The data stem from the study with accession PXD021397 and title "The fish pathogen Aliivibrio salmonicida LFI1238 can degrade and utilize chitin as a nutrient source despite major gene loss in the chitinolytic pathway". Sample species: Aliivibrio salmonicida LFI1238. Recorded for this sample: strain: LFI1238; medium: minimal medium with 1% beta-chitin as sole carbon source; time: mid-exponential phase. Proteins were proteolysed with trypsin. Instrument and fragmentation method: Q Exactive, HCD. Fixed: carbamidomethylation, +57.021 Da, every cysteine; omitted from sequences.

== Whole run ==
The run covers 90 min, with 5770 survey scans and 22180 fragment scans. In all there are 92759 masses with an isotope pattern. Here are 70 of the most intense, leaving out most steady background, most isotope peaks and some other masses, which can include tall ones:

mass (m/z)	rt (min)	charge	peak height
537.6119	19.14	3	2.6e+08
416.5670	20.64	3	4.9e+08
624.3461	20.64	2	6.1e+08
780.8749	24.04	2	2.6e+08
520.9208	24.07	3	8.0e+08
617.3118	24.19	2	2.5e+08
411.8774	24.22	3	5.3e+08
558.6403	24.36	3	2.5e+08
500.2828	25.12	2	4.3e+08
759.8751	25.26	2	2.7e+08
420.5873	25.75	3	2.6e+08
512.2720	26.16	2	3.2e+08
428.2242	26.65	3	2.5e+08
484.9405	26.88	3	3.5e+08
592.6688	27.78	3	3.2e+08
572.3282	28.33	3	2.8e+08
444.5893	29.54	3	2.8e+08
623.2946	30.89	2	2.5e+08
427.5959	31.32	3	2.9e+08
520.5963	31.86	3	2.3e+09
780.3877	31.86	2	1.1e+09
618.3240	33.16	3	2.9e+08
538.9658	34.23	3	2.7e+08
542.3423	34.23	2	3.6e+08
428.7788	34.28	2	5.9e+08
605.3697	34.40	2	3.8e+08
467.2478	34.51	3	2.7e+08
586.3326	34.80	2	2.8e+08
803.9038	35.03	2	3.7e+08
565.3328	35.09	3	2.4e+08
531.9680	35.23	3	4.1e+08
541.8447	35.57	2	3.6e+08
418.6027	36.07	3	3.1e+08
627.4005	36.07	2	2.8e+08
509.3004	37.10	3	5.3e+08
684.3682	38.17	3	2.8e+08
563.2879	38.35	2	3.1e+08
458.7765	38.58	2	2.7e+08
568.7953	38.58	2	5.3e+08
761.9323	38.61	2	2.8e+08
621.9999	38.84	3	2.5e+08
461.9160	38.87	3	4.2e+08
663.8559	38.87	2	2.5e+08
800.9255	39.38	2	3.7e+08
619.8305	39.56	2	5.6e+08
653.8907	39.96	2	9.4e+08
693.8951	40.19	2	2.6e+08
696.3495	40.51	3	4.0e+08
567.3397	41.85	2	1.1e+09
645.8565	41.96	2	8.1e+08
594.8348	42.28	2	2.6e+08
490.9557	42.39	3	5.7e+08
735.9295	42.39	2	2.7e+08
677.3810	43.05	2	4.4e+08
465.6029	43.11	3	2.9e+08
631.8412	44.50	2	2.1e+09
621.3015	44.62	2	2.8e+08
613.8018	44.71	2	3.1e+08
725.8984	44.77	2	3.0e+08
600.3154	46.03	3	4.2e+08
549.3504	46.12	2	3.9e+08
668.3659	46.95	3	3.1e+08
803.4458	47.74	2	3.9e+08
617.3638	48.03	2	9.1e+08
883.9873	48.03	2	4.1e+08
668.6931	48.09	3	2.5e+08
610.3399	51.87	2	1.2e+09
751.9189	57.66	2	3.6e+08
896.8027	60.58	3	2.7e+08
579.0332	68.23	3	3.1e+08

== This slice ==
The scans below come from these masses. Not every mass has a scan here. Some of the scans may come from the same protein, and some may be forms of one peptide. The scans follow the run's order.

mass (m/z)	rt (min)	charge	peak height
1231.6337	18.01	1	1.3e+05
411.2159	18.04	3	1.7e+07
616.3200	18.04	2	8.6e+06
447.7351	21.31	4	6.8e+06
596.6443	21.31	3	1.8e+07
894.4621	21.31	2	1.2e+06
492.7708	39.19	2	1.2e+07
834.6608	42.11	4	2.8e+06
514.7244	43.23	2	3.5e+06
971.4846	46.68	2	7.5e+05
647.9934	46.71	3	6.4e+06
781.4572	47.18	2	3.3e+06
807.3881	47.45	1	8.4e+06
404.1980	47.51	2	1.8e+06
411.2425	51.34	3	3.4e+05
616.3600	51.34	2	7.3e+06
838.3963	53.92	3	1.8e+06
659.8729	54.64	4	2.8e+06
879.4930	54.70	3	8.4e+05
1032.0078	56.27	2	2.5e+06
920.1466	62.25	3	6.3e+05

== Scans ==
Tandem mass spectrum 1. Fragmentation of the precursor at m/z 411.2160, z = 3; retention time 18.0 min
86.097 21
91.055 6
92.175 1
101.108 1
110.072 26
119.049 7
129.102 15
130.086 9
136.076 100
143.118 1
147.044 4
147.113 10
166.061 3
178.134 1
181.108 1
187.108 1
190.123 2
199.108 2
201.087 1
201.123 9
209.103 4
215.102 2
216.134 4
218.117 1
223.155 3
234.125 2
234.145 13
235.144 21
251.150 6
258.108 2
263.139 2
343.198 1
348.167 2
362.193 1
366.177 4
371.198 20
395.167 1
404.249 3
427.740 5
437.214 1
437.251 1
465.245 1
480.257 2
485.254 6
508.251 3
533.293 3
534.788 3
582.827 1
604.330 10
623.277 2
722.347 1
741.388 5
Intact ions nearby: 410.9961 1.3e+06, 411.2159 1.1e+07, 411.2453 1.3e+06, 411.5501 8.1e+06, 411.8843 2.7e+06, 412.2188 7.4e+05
Fragment ions: 147.113: y1; 234.145: y2; 404.249: y4; 533.293: y5; 604.330: y6; 741.388: y7; 371.198: y7²⁺; 427.740: y8²⁺; 485.254: y9²⁺; 534.788: y10²⁺; 263.139: b2; 129.102: y1-H2O; 130.086: y1-NH3; 216.134: y2-H2O; 362.193: y7-H2O²⁺; 235.144: a2; 181.108: int HA-CO; 187.108: int VD-CO; 201.087: int AE; 201.123: int IS; 209.103: int HA; 215.102: int VD; 223.155: int IH-CO; 251.150: int IH; 258.108: int AEG; 366.177: int DIH; 395.167: int HAEG; 437.214: int DIHA; 465.245: int VDIH; 86.097: imm(L/I); 101.108: imm(K); 110.072: imm(H); 136.076: imm(Y)
Possible identities:
* YVDIHAEGISK (99%)
Protein: Glutaredoxin 1 (grxA, B6EHQ4)

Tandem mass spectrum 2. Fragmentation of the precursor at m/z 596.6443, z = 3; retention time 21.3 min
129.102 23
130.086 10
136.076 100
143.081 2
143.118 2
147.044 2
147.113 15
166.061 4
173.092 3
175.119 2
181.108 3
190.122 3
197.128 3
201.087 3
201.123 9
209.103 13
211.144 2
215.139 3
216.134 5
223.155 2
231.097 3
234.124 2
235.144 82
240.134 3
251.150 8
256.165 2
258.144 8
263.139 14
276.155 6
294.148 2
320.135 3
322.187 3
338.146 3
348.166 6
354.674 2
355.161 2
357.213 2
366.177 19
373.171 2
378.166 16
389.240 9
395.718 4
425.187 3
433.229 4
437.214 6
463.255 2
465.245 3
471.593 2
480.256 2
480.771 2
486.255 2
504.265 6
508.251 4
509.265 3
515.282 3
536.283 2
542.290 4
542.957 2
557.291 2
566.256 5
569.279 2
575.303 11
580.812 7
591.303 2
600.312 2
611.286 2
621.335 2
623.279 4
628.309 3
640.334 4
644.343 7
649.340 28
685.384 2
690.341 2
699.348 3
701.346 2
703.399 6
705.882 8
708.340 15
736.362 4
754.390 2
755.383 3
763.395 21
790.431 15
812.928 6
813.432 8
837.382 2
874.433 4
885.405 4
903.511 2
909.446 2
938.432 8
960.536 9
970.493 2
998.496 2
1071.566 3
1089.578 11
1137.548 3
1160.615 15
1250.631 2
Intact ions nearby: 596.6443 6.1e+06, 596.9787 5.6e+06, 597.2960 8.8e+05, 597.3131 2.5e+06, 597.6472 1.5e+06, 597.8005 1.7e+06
Compared with scan 1, the neutral mass is about 556.28 Da heavier. Shared peaks include that scan's b2 and y1. Moved by the same mass, divided by the ion's charge: that scan's y2 to 790.431 (y7 here), y4 to 960.536 (y9 here), y5 to 1089.578 (y10 here), y6 to 1160.615 (y11 here), y7²⁺ to 649.340 (y12²⁺ here).
Fragment ions: 147.113: y1; 276.155: y2; 389.240: y3; 504.265: y4; 575.303: y5; 703.399: y6; 790.431: y7; 395.718: y7²⁺; 903.511: y8; 960.536: y9; 480.771: y9²⁺; 1089.578: y10; 1160.615: y11; 580.812: y11²⁺; 649.340: y12²⁺; 705.882: y13²⁺; 763.395: y14²⁺; 509.265: y14³⁺; 812.928: y15²⁺; 542.290: y15³⁺; 263.139: b2; 378.166: b3; 628.309: b5; 699.348: b6; 885.405: b8; 998.496: b9; 129.102: y1-H2O; 130.086: y1-NH3; 258.144: y2-H2O; 486.255: y4-H2O; 557.291: y5-H2O; 685.384: y6-H2O; 1071.566: y10-H2O; 536.283: y10-H2O²⁺; 640.334: y12-H2O²⁺; 754.390: y14-H2O²⁺; 235.144: a2; 600.312: a5; 970.493: a9; 173.092: int AE-CO; 181.108: int HA-CO; 201.087: int AE; 201.123: int IS; 209.103: int HA; 216.134: int SK; 223.155: int IH-CO; 251.150: int IH; 320.135: int HAE-H2O; 322.187: int IHA; 338.146: int HAE; 366.177: int DIH; 437.214: int DIHA; 465.245: int VDIH; 136.076: imm(Y); 813.432: y15²⁺ isotope
Possible identities:
* YVDIHAEGISKADLEK (99%)
Protein: Glutaredoxin 1 (grxA, B6EHQ4)
Likely also present: AAITEPSVMM[+15.9949]K (2+), giving 143.081: b2; 256.165: b3; 294.148: y2; 357.213: b4; 425.187: y3; 611.286: y5; 708.340: y6; 837.382: y7; 938.432: y8

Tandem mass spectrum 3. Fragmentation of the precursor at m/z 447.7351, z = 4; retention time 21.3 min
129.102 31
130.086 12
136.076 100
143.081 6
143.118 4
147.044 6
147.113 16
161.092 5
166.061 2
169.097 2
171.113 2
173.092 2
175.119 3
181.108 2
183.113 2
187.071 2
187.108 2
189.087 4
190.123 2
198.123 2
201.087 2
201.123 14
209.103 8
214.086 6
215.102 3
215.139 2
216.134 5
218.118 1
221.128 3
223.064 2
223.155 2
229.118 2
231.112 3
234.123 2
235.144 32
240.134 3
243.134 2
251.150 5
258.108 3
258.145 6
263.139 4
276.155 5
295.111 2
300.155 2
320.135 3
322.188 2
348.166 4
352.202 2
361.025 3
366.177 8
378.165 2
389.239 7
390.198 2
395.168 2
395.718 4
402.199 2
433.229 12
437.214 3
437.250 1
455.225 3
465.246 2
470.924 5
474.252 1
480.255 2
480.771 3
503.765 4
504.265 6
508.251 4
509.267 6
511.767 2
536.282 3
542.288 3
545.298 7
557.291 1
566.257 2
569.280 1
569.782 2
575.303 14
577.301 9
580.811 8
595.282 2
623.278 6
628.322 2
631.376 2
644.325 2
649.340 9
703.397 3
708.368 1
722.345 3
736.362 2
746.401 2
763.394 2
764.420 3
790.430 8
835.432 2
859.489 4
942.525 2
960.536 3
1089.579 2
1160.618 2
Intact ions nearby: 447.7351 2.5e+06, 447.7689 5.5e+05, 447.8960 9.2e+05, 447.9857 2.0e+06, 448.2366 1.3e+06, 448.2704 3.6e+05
The same neutral mass as scan 2, at another charge and at about the same time. Shared peaks include scan 2's y9²⁺, y10, y11, y11²⁺, y12²⁺, y14²⁺, y14³⁺ and y15³⁺.
Fragment ions: 147.113: y1; 276.155: y2; 389.239: y3; 504.265: y4; 575.303: y5; 703.397: y6; 352.202: y6²⁺; 790.430: y7; 395.718: y7²⁺; 960.536: y9; 480.771: y9²⁺; 1089.579: y10; 1160.618: y11; 580.811: y11²⁺; 649.340: y12²⁺; 433.229: y12³⁺; 470.924: y13³⁺; 763.394: y14²⁺; 509.267: y14³⁺; 542.288: y15³⁺; 263.139: b2; 378.165: b3; 129.102: y1-H2O; 130.086: y1-NH3; 258.145: y2-H2O; 557.291: y5-H2O; 942.525: y9-H2O; 536.282: y10-H2O²⁺; 235.144: a2; 143.118: int GI-CO; 171.113: int GI; 173.092: int AE-CO; 181.108: int HA-CO; 183.113: int IS-H2O; 187.071: int EG; 187.108: int VD-CO; 198.123: int SK-H2O; 201.087: int AE; 201.123: int IS; 209.103: int HA; 215.102: int VD; 215.139: int LE-CO; 216.134: int SK; 223.155: int IH-CO; 229.118: int DI; 243.134: int LE; 251.150: int IH; 258.108: int AEG; 300.155: int EGI; 322.188: int IHA; 366.177: int DIH; 395.168: int HAEG; 402.199: int SKAD; 437.214: int DIHA; 465.246: int VDIH; 136.076: imm(Y)
Possible identities:
* YVDIHAEGISKADLEK (99%)
Protein: Glutaredoxin 1 (grxA, B6EHQ4)
Likely also present: STFM[+15.9949]LDKLNEK (3+), giving 189.087: b2; 390.198: y3; 631.376: y5; 746.401: y6; 859.489: y7

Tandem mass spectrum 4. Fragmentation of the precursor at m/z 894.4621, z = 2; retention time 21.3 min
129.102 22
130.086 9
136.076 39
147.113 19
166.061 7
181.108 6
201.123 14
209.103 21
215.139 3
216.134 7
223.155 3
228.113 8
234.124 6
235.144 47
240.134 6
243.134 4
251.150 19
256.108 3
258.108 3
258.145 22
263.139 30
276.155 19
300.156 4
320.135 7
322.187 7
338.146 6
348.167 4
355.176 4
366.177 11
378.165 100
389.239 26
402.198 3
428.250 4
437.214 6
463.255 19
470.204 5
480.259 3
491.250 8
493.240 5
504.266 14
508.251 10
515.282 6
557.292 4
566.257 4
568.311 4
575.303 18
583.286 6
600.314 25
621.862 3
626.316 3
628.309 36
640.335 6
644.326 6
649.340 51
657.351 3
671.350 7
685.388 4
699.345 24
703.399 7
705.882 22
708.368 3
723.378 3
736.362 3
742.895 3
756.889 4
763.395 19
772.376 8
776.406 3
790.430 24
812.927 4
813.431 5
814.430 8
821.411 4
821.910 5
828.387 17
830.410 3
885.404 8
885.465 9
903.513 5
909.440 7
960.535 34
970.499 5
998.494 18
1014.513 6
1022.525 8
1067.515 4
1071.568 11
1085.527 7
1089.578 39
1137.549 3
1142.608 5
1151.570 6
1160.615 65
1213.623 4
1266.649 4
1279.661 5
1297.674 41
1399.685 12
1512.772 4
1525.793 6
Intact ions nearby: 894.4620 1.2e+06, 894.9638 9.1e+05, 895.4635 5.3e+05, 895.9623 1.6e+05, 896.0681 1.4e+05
The same neutral mass as scan 2, in a different charge state and at about the same time. The peaks in common include scan 2's y8, y9, y10, y11, y12²⁺, y13²⁺, y14²⁺ and y15²⁺.
Fragment ions: 147.113: y1; 276.155: y2; 389.239: y3; 504.266: y4; 575.303: y5; 703.399: y6; 790.430: y7; 903.513: y8; 960.535: y9; 1089.578: y10; 1160.615: y11; 1297.674: y12; 649.340: y12²⁺; 705.882: y13²⁺; 1525.793: y14; 763.395: y14²⁺; 812.927: y15²⁺; 263.139: b2; 378.165: b3; 491.250: b4; 628.309: b5; 699.345: b6; 828.387: b7; 885.404: b8; 998.494: b9; 1085.527: b10; 1213.623: b11; 1399.685: b13; 1512.772: b14; 756.889: b14²⁺; 821.411: b15²⁺; 129.102: y1-H2O; 130.086: y1-NH3; 258.145: y2-H2O; 557.292: y5-H2O; 685.388: y6-H2O; 1071.568: y10-H2O; 1142.608: y11-H2O; 1279.661: y12-H2O; 640.335: y12-H2O²⁺; 1067.515: b10-H2O; 1266.649: b12-H2O; 235.144: a2; 463.255: a4; 600.314: a5; 671.350: a6; 970.499: a9; 885.465: precursor-H2O²⁺; 181.108: int HA-CO; 201.123: int IS; 209.103: int HA; 215.139: int LE-CO; 216.134: int SK; 223.155: int IH-CO; 243.134: int LE; 251.150: int IH; 258.108: int AEG; 300.156: int EGI; 320.135: int HAE-H2O; 322.187: int IHA; 338.146: int HAE; 366.177: int DIH; 402.198: int SKAD; 428.250: int KADL; 437.214: int DIHA; 136.076: imm(Y); 813.431: y15²⁺ isotope; 821.910: b15²⁺ isotope
Possible identities:
* YVDIHAEGISKADLEK (99%)
Protein: Glutaredoxin 1 (grxA, B6EHQ4)

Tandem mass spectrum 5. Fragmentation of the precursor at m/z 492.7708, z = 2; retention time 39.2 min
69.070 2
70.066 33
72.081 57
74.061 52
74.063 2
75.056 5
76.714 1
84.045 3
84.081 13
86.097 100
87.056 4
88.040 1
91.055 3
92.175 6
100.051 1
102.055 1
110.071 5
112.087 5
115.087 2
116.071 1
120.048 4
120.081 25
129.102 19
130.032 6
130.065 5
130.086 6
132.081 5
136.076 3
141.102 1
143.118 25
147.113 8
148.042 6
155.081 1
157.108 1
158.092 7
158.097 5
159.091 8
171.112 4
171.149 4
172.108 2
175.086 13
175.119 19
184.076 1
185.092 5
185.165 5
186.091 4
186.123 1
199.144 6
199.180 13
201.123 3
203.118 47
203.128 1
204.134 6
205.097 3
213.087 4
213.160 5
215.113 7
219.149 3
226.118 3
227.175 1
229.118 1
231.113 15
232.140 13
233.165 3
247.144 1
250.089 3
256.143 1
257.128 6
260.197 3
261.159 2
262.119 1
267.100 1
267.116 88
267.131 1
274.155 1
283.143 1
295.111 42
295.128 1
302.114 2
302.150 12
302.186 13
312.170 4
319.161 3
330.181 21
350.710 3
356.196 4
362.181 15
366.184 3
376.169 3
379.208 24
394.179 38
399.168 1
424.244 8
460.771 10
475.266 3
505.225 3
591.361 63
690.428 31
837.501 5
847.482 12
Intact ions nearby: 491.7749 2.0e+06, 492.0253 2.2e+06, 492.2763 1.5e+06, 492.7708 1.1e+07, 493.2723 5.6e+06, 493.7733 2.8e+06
Fragment ions: 175.119: y1; 232.140: y2; 379.208: y3; 591.361: y5; 690.428: y6; 837.501: y7; 295.111: b2; 394.179: b3; 157.108: y1-H2O; 158.092: y1-NH3; 215.113: y2-NH3; 362.181: y3-NH3; 475.266: y4-NH3; 231.113: b2-CH4SO; 330.181: b3-CH4SO; 376.169: b3-H2O; 120.048: a1; 267.116: a2; 366.184: a3; 460.771: precursor-CH4SO²⁺; 171.149: int VV-CO; 185.165: int VI-CO; 199.144: int VV; 205.097: int FG; 213.160: int VI; 219.149: int FV-CO; 233.165: int IF-CO; 247.144: int FV; 261.159: int IF; 72.081: imm(V); 86.097: imm(L/I); 112.087: imm(R-NH3); 120.081: imm(F)
Possible identities:
* M[+15.9949]FVVIFGR (99%)
Protein: Glutaredoxin 1 (grxA, B6EHQ4)

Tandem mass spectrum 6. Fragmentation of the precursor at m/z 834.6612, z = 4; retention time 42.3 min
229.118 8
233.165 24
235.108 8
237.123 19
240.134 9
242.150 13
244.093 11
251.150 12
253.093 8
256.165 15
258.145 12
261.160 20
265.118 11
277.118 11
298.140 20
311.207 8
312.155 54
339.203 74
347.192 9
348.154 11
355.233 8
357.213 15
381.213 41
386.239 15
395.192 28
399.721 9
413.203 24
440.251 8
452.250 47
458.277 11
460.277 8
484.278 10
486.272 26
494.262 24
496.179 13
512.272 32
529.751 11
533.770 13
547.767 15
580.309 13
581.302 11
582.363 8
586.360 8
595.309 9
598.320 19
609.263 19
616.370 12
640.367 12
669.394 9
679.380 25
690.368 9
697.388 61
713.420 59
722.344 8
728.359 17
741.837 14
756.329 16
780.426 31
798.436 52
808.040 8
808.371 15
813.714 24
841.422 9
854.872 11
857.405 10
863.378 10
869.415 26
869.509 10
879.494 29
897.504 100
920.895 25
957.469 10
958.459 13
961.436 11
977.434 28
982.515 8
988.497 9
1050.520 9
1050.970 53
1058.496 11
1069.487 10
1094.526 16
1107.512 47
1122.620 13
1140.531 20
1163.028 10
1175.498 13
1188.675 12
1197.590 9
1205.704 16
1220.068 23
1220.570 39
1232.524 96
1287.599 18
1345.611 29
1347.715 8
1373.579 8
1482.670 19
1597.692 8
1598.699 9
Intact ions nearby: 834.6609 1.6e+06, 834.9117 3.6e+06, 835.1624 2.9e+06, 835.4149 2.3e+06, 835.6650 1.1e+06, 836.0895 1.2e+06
Fragment ions: 381.213: y3; 452.250: y4; 728.359: y6; 857.405: y7; 958.459: y8; 1175.498: y10; 1232.524: y11; 1345.611: y12; 1482.670: y13; 741.837: y13²⁺; 1597.692: y14; 863.378: y15²⁺; 920.895: y16²⁺; 977.434: y17²⁺; 1050.970: y18²⁺; 1107.512: y19²⁺; 1220.068: y21²⁺; 813.714: y21³⁺; 258.145: b3; 386.239: b4; 242.150: b5²⁺; 582.363: b6; 697.388: b7; 798.436: b8; 399.721: b8²⁺; 897.504: b9; 1122.620: b11; 854.872: y15-NH3²⁺; 1163.028: y20-NH3²⁺; 240.134: b3-H2O; 679.380: b7-H2O; 780.426: b8-H2O; 879.494: b9-H2O; 440.251: b9-H2O²⁺; 669.394: a7; 869.509: a9; 229.118: int ID; 233.165: int IF-CO; 235.108: int AY; 244.093: int DQ; 251.150: int HI; 253.093: int DH; 261.160: int IF; 277.118: int EF; 312.155: int PVD; 339.203: int PQI; 348.154: int FEA; 413.203: int PVDT; 486.272: int PQIF; 496.179: int DQDH; 512.272: int PVDTV; 1220.570: y21²⁺ isotope; 1598.699: y14 isotope
Possible identities:
* TVGKPVDTVPQIFIDQDHIGGCTEFEAYAK (99%)
Protein: Glutaredoxin 1 (grxA, B6EHQ4)

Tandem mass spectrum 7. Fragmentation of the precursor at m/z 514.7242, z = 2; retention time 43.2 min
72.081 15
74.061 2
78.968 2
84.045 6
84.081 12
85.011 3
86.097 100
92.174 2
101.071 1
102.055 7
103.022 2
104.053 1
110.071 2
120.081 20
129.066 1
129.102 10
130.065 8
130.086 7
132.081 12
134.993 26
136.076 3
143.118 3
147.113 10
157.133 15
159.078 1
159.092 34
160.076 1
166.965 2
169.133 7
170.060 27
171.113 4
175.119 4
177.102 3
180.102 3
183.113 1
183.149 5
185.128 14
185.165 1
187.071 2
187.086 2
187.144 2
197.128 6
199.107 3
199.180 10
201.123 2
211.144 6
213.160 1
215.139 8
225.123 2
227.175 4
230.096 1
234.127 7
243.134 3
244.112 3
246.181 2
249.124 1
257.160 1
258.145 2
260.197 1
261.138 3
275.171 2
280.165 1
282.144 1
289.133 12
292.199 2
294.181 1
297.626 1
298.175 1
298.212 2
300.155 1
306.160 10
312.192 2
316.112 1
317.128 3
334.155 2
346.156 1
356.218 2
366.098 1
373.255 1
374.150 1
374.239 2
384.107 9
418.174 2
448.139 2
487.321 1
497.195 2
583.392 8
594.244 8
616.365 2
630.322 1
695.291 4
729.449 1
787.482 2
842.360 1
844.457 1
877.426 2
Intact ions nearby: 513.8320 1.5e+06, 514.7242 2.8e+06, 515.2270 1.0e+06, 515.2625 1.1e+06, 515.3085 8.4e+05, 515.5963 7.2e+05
Fragment ions: no assignments
Possible identities: no reliable match
Seems to contain ions of: IALLELVQK (2+), giving 147.113: y1; 185.128: b2; 275.171: y2; 298.212: b3; 374.239: y3; 487.321: y4; 616.365: y5; 729.449: y6

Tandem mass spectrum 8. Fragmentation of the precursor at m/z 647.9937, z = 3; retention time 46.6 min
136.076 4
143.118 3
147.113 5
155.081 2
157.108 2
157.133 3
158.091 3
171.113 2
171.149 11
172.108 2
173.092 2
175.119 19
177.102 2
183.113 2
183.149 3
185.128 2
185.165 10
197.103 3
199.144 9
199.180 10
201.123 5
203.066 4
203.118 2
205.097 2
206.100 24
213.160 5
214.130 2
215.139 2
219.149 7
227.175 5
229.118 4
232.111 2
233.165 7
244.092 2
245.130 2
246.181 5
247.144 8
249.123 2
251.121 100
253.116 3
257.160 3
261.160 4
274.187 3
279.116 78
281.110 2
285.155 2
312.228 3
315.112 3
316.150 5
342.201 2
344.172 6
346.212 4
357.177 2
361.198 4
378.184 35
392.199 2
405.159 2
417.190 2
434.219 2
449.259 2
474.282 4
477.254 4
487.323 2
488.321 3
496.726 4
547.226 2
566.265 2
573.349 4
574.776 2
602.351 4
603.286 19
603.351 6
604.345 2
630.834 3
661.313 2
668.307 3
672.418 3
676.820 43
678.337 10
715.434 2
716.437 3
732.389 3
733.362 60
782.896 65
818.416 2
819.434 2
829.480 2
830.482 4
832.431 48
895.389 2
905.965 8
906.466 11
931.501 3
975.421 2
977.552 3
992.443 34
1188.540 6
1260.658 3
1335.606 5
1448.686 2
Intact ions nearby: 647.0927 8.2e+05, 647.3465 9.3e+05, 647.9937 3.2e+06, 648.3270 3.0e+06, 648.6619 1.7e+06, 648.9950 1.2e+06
Fragment ions: 175.119: y1; 274.187: y2; 434.219: y3; 678.337: y5; 895.389: y7; 992.443: y8; 496.726: y8²⁺; 574.776: y9²⁺; 603.286: y10²⁺; 676.820: y11²⁺; 733.362: y12²⁺; 782.896: y13²⁺; 832.431: y14²⁺; 905.965: y15²⁺; 279.116: b2; 378.184: b3; 477.254: b4; 157.108: y1-H2O; 158.091: y1-NH3; 257.160: y2-NH3; 417.190: y3-NH3; 661.313: y5-NH3; 975.421: y8-NH3; 566.265: y9-NH3²⁺; 1188.540: y10-NH3; 1335.606: y11-NH3; 668.307: y11-NH3²⁺; 1448.686: y12-NH3; 251.121: a2; 449.259: a4; 155.081: int PG; 171.149: int VV-CO; 177.102: int FG-CO; 185.165: int VI-CO; 199.144: int VV; 205.097: int FG; 213.160: int VI; 214.130: int GR; 219.149: int FV-CO; 233.165: int IF-CO; 245.130: int PF; 247.144: int FV; 261.160: int IF; 312.228: int VVI; 315.112: int PGC; 346.212: int FVV; 361.198: int FGR; 405.159: int CPF; 474.282: int IFGR; 906.466: y15²⁺ isotope
Possible identities:
* MFVVIFGRPGCPFCVR (99%)
Protein: Glutaredoxin 1 (grxA, B6EHQ4)

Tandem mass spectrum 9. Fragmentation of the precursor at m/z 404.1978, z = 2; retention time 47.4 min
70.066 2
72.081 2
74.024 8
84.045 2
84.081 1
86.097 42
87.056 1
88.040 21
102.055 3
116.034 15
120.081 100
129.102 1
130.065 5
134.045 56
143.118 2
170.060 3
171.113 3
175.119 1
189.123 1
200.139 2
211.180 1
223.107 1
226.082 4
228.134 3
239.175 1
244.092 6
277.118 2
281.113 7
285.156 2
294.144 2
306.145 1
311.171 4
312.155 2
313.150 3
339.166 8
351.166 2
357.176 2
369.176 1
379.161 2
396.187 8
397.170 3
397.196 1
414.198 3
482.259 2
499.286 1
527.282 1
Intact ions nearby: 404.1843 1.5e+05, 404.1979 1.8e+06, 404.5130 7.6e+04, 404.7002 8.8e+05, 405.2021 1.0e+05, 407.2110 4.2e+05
Fragment ions: 134.045: y1; 281.113: y2; 244.092: b2; 357.176: b3; 414.198: b4; 527.282: b5; 116.034: y1-H2O; 226.082: b2-H2O; 339.166: b3-H2O; 396.187: b4-H2O; 397.170: b4-NH3; 102.055: a1; 499.286: a5; 143.118: int LG-CO; 171.113: int LG; 200.139: int NL-CO; 228.134: int NL; 285.156: int NLG; 84.045: imm(E-H2O); 86.097: imm(L/I); 87.056: imm(N); 88.040: imm(D); 120.081: imm(F)
Possible identities:
* ENLGLFD (98%)
Protein: Glutaredoxin 1 (grxA, B6EHQ4)

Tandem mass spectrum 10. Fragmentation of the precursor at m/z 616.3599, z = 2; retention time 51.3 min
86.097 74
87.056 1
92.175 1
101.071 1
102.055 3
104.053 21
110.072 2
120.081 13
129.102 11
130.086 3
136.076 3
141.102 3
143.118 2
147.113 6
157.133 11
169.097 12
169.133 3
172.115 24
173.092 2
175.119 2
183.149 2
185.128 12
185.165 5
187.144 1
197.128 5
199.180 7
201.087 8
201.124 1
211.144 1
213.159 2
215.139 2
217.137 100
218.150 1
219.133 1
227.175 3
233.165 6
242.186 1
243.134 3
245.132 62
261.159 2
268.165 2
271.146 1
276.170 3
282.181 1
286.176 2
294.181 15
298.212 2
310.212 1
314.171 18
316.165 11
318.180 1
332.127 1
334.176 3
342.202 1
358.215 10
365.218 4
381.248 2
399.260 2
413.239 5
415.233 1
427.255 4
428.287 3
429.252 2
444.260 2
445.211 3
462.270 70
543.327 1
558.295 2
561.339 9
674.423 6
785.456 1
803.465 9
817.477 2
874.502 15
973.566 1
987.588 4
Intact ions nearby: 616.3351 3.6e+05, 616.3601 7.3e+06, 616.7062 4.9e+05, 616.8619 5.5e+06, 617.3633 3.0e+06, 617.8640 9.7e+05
Fragment ions: 147.113: y1; 294.181: y2; 365.218: y3; 462.270: y4; 561.339: y5; 674.423: y6; 803.465: y7; 874.502: y8; 987.588: y9; 245.132: b2; 358.215: b3; 429.252: b4; 558.295: b5; 129.102: y1-H2O; 130.086: y1-NH3; 276.170: y2-H2O; 444.260: y4-H2O; 785.456: y7-H2O; 217.137: a2; 141.102: int PA-CO; 157.133: int IA-CO; 169.097: int PA; 169.133: int VP-CO; 173.092: int AE-CO; 185.128: int IA; 185.165: int IV-CO; 197.128: int VP; 199.180: int LI-CO; 201.087: int AE; 213.159: int IV; 215.139: int EI-CO; 227.175: int LI; 243.134: int EI; 268.165: int VPA; 298.212: int LIA; 310.212: int IVP; 314.171: int IAE; 316.165: int PAF; 342.202: int EIV; 381.248: int IVPA; 413.239: int AEIV; 415.233: int VPAF; 427.255: int LIAE; 86.097: imm(L/I); 102.055: imm(E); 104.053: imm(M); 120.081: imm(F)
Possible identities:
* MLIAEIVPAFK (99%)
Protein: Ascorbate-specific PTS system EIIC component (VSAL_II0824, B6ES92)

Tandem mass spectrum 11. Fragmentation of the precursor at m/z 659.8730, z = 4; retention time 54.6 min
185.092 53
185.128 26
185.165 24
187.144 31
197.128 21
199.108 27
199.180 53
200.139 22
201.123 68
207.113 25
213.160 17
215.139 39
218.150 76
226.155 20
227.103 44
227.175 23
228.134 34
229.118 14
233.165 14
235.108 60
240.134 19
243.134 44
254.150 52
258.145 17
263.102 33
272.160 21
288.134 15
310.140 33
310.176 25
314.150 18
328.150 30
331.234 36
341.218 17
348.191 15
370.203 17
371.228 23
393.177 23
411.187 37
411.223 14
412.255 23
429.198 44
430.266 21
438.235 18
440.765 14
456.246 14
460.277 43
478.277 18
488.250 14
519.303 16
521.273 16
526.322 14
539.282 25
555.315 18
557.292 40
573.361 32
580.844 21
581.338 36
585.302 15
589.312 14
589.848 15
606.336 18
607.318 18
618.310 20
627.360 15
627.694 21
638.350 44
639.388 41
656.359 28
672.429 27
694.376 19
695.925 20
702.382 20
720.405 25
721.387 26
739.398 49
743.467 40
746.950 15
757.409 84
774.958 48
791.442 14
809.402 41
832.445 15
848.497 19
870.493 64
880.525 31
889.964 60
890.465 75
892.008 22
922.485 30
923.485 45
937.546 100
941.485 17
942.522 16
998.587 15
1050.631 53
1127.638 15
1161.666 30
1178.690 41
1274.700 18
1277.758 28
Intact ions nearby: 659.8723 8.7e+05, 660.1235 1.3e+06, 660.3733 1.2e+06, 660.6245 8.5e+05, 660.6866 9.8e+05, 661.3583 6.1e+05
Fragment ions: 218.150: y2; 331.234: y3; 460.277: y4; 573.361: y5; 672.429: y6; 743.467: y7; 880.525: y8; 440.765: y8²⁺; 937.546: y9; 1050.631: y10; 1178.690: y11; 589.848: y11²⁺; 1277.758: y12; 639.388: y12²⁺; 695.925: y13²⁺; 774.958: y15²⁺; 848.497: y16²⁺; 892.008: y17²⁺; 627.360: y18³⁺; 201.123: b2; 555.315: b5; 656.359: b6; 757.409: b7; 941.485: b9; 200.139: y2-H2O; 1161.666: y11-NH3; 580.844: y11-H2O²⁺; 581.338: y11-NH3²⁺; 638.350: b6-H2O; 739.398: b7-H2O; 370.203: b7-H2O²⁺; 923.485: b9-H2O; 721.387: b14-NH3²⁺; 254.150: int GTL-H2O; 272.160: int GTL; 310.140: int PET-H2O; 328.150: int PET; 341.218: int LVQ; 371.228: int GTLV; 393.177: int SFGT; 429.198: int PETT; 456.246: int KPET; 627.694: y18³⁺ isotope
Possible identities:
* SLKPETTPSFGTLVQLGHAVIELAK (99%)
Protein: DUF2442 domain-containing protein (VSAL_II0559, B6ERI0)

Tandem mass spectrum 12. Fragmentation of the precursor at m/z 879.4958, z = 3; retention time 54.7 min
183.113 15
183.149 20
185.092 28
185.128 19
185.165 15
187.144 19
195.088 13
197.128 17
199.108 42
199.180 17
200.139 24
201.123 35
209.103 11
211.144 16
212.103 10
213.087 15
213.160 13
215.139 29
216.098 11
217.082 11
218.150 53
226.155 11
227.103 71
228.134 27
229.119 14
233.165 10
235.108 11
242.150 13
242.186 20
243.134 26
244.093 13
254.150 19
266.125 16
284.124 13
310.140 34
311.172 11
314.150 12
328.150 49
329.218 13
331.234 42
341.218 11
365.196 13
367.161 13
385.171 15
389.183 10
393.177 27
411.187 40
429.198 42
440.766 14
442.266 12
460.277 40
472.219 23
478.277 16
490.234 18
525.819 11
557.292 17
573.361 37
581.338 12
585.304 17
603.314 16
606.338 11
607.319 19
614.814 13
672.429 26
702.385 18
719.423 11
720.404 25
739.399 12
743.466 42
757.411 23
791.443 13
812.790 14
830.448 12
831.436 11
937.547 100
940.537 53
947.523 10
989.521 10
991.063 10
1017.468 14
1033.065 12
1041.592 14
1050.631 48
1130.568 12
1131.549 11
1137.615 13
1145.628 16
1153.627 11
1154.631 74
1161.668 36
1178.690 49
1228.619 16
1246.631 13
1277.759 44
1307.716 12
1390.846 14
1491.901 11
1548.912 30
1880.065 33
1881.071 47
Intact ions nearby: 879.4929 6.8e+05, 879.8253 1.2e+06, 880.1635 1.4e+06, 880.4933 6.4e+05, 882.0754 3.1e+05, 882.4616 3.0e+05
The same neutral mass as scan 11, at another charge and at about the same time. Shared peaks include that scan's y5, y6, y7, y8²⁺, y9, y10, y11 and y12.
Fragment ions: 218.150: y2; 331.234: y3; 460.277: y4; 573.361: y5; 672.429: y6; 743.466: y7; 440.766: y8²⁺; 937.547: y9; 1050.631: y10; 525.819: y10²⁺; 1178.690: y11; 1277.759: y12; 1390.846: y13; 1491.901: y14; 1548.912: y15; 1880.065: y18; 940.537: y18²⁺; 991.063: y19²⁺; 1041.592: y20²⁺; 1154.631: y22²⁺; 812.790: y23³⁺; 201.123: b2; 329.218: b3; 757.411: b7; 1246.631: b12; 1153.627: b22²⁺; 200.139: y2-H2O; 442.266: y4-H2O; 1161.668: y11-NH3; 581.338: y11-NH3²⁺; 1033.065: y20-NH3²⁺; 1145.628: y22-H2O²⁺; 183.113: b2-H2O; 739.399: b7-H2O; 1228.619: b12-H2O; 614.814: b12-H2O²⁺; 185.092: int PS; 185.128: int LA; 185.165: int LV-CO; 187.144: int TL-CO; 195.088: int GH; 197.128: int TL-H2O; 199.108: int TP; 209.103: int HA; 213.160: int LV; 215.139: int TL; 226.155: int KP; 227.103: int PE; 228.134: int VQ; 235.108: int SF; 242.150: int QL; 242.186: int LK; 243.134: int IE; 266.125: int GHA; 310.140: int PET-H2O; 328.150: int PET; 341.218: int LVQ; 365.196: int GHAV; 389.183: int PSFG; 393.177: int SFGT; 429.198: int PETT; 490.234: int PSFGT; 603.314: int PSFGTL; 1881.071: y18 isotope
Possible identities:
* SLKPETTPSFGTLVQLGHAVIELAK (99%)
Protein: DUF2442 domain-containing protein (VSAL_II0559, B6ERI0)

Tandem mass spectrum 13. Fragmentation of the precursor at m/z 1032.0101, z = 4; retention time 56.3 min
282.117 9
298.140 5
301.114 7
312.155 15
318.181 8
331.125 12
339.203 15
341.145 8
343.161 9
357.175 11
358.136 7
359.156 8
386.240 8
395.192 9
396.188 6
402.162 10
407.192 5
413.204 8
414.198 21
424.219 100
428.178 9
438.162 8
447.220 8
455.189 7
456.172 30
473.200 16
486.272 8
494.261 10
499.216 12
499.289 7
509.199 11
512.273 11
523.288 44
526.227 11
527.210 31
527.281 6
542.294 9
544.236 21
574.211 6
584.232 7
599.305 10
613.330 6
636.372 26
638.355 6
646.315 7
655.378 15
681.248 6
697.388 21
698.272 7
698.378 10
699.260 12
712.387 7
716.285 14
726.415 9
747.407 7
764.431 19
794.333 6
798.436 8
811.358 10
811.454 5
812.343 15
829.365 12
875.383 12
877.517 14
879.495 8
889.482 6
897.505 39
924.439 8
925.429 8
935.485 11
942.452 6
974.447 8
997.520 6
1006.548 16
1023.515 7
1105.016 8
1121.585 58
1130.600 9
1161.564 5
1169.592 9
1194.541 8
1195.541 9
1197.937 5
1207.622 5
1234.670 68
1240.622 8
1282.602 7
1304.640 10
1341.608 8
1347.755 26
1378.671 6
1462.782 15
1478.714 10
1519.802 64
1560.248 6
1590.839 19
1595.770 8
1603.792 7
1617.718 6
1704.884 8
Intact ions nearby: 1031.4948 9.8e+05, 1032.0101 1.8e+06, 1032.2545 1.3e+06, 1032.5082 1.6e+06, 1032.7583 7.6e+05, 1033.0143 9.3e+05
Fragment ions: 935.485: y8; 1169.592: y10; 1240.622: y11; 386.240: b4; 697.388: b7; 798.436: b8; 897.505: b9; 1304.640: b24²⁺; 879.495: b9-H2O
Possible identities:
* TVGKPVDTVPQIFIDQDHIGGCTEFEAYAKENLGLFD at M+1 (55%)
* anything else (45%)
Protein: Glutaredoxin 1 (grxA, B6EHQ4), if the peptide is right

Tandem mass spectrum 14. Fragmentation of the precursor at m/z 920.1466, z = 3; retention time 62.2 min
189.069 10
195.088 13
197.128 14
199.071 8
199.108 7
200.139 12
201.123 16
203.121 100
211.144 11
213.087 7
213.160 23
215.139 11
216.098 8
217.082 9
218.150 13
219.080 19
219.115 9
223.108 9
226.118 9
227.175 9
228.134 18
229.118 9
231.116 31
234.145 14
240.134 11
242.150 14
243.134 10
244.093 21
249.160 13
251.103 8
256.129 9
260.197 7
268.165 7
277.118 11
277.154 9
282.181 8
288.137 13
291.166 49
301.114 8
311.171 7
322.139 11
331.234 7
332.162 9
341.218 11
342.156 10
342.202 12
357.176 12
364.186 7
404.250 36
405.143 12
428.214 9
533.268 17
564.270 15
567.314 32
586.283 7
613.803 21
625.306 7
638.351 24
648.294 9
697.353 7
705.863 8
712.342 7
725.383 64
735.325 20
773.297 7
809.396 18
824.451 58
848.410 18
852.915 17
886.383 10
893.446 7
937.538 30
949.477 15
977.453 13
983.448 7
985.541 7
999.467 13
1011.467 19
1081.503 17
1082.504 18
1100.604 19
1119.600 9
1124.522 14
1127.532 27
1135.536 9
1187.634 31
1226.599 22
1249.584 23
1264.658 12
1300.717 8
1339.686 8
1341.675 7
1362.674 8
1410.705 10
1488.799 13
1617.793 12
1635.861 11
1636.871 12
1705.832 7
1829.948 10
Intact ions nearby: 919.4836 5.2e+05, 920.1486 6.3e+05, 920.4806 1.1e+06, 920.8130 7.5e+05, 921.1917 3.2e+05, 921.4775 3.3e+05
Fragment ions: 234.145: y2; 291.166: y3; 404.250: y4; 567.314: y5; 638.351: y6; 725.383: y7; 824.451: y8; 937.538: y9; 1100.604: y10; 1187.634: y11; 1300.717: y12; 1488.799: y14; 1635.861: y15; 1829.948: y17; 1264.658: y24²⁺; 231.116: b2; 288.137: b3; 1119.600: y21-NH3²⁺; 203.121: a2; 242.150: int AIG; 322.139: int SAY; 342.156: int GHF; 357.176: int DQL; 364.186: int LSY; 405.143: int MGTD; 428.214: int DQLA; 1636.871: y15 isotope
Possible identities:
* VMGTDQLAIGHFSTLSYIVSAYIGSK (99%)
Protein: Ascorbate-specific PTS system EIIC component (VSAL_II0824, B6ES92)

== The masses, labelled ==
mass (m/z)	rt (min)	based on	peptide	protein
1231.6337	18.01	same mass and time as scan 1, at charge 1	YVDIHAEGISK	grxA
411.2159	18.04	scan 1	YVDIHAEGISK	grxA
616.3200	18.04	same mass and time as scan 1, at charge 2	YVDIHAEGISK	grxA
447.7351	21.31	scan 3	YVDIHAEGISKADLEK	grxA
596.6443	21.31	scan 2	YVDIHAEGISKADLEK	grxA
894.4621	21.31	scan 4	YVDIHAEGISKADLEK	grxA
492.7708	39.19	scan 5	M[+15.9949]FVVIFGR	grxA
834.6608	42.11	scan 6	TVGKPVDTVPQIFIDQDHIGGCTEFEAYAK	grxA
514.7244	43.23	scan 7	unknown	-
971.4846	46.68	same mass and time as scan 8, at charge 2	MFVVIFGRPGCPFCVR	grxA
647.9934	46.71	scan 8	MFVVIFGRPGCPFCVR	grxA
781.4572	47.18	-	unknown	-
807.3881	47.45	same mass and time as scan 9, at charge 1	ENLGLFD	grxA
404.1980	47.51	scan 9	ENLGLFD	grxA
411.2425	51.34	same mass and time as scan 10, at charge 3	MLIAEIVPAFK	Ascorbate-specific PTS system EIIC component (B6ES92)
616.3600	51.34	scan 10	MLIAEIVPAFK	Ascorbate-specific PTS system EIIC component (B6ES92)
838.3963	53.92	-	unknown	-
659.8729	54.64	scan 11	SLKPETTPSFGTLVQLGHAVIELAK	DUF2442 domain-containing protein (B6ERI0)
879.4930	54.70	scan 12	SLKPETTPSFGTLVQLGHAVIELAK	DUF2442 domain-containing protein (B6ERI0)
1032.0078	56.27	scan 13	TVGKPVDTVPQIFIDQDHIGGCTEFEAYAKENLGLFD at M+1 (uncertain)	grxA, if the peptide is right
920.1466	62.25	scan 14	VMGTDQLAIGHFSTLSYIVSAYIGSK	Ascorbate-specific PTS system EIIC component (B6ES92)

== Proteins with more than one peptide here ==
- Scans 1, 2, 3, 4, 5, 6, 8 and 9: 6 peptides of Glutaredoxin 1 (grxA, B6EHQ4). These scans cover residues 1-16 and 35-87 of its 87 residues. Scan 13 may belong here too.
- Scans 10 and 14: 2 peptides of Ascorbate-specific PTS system EIIC component (VSAL_II0824, B6ES92). These scans cover residues 174-199 and 279-289 of its 418 residues.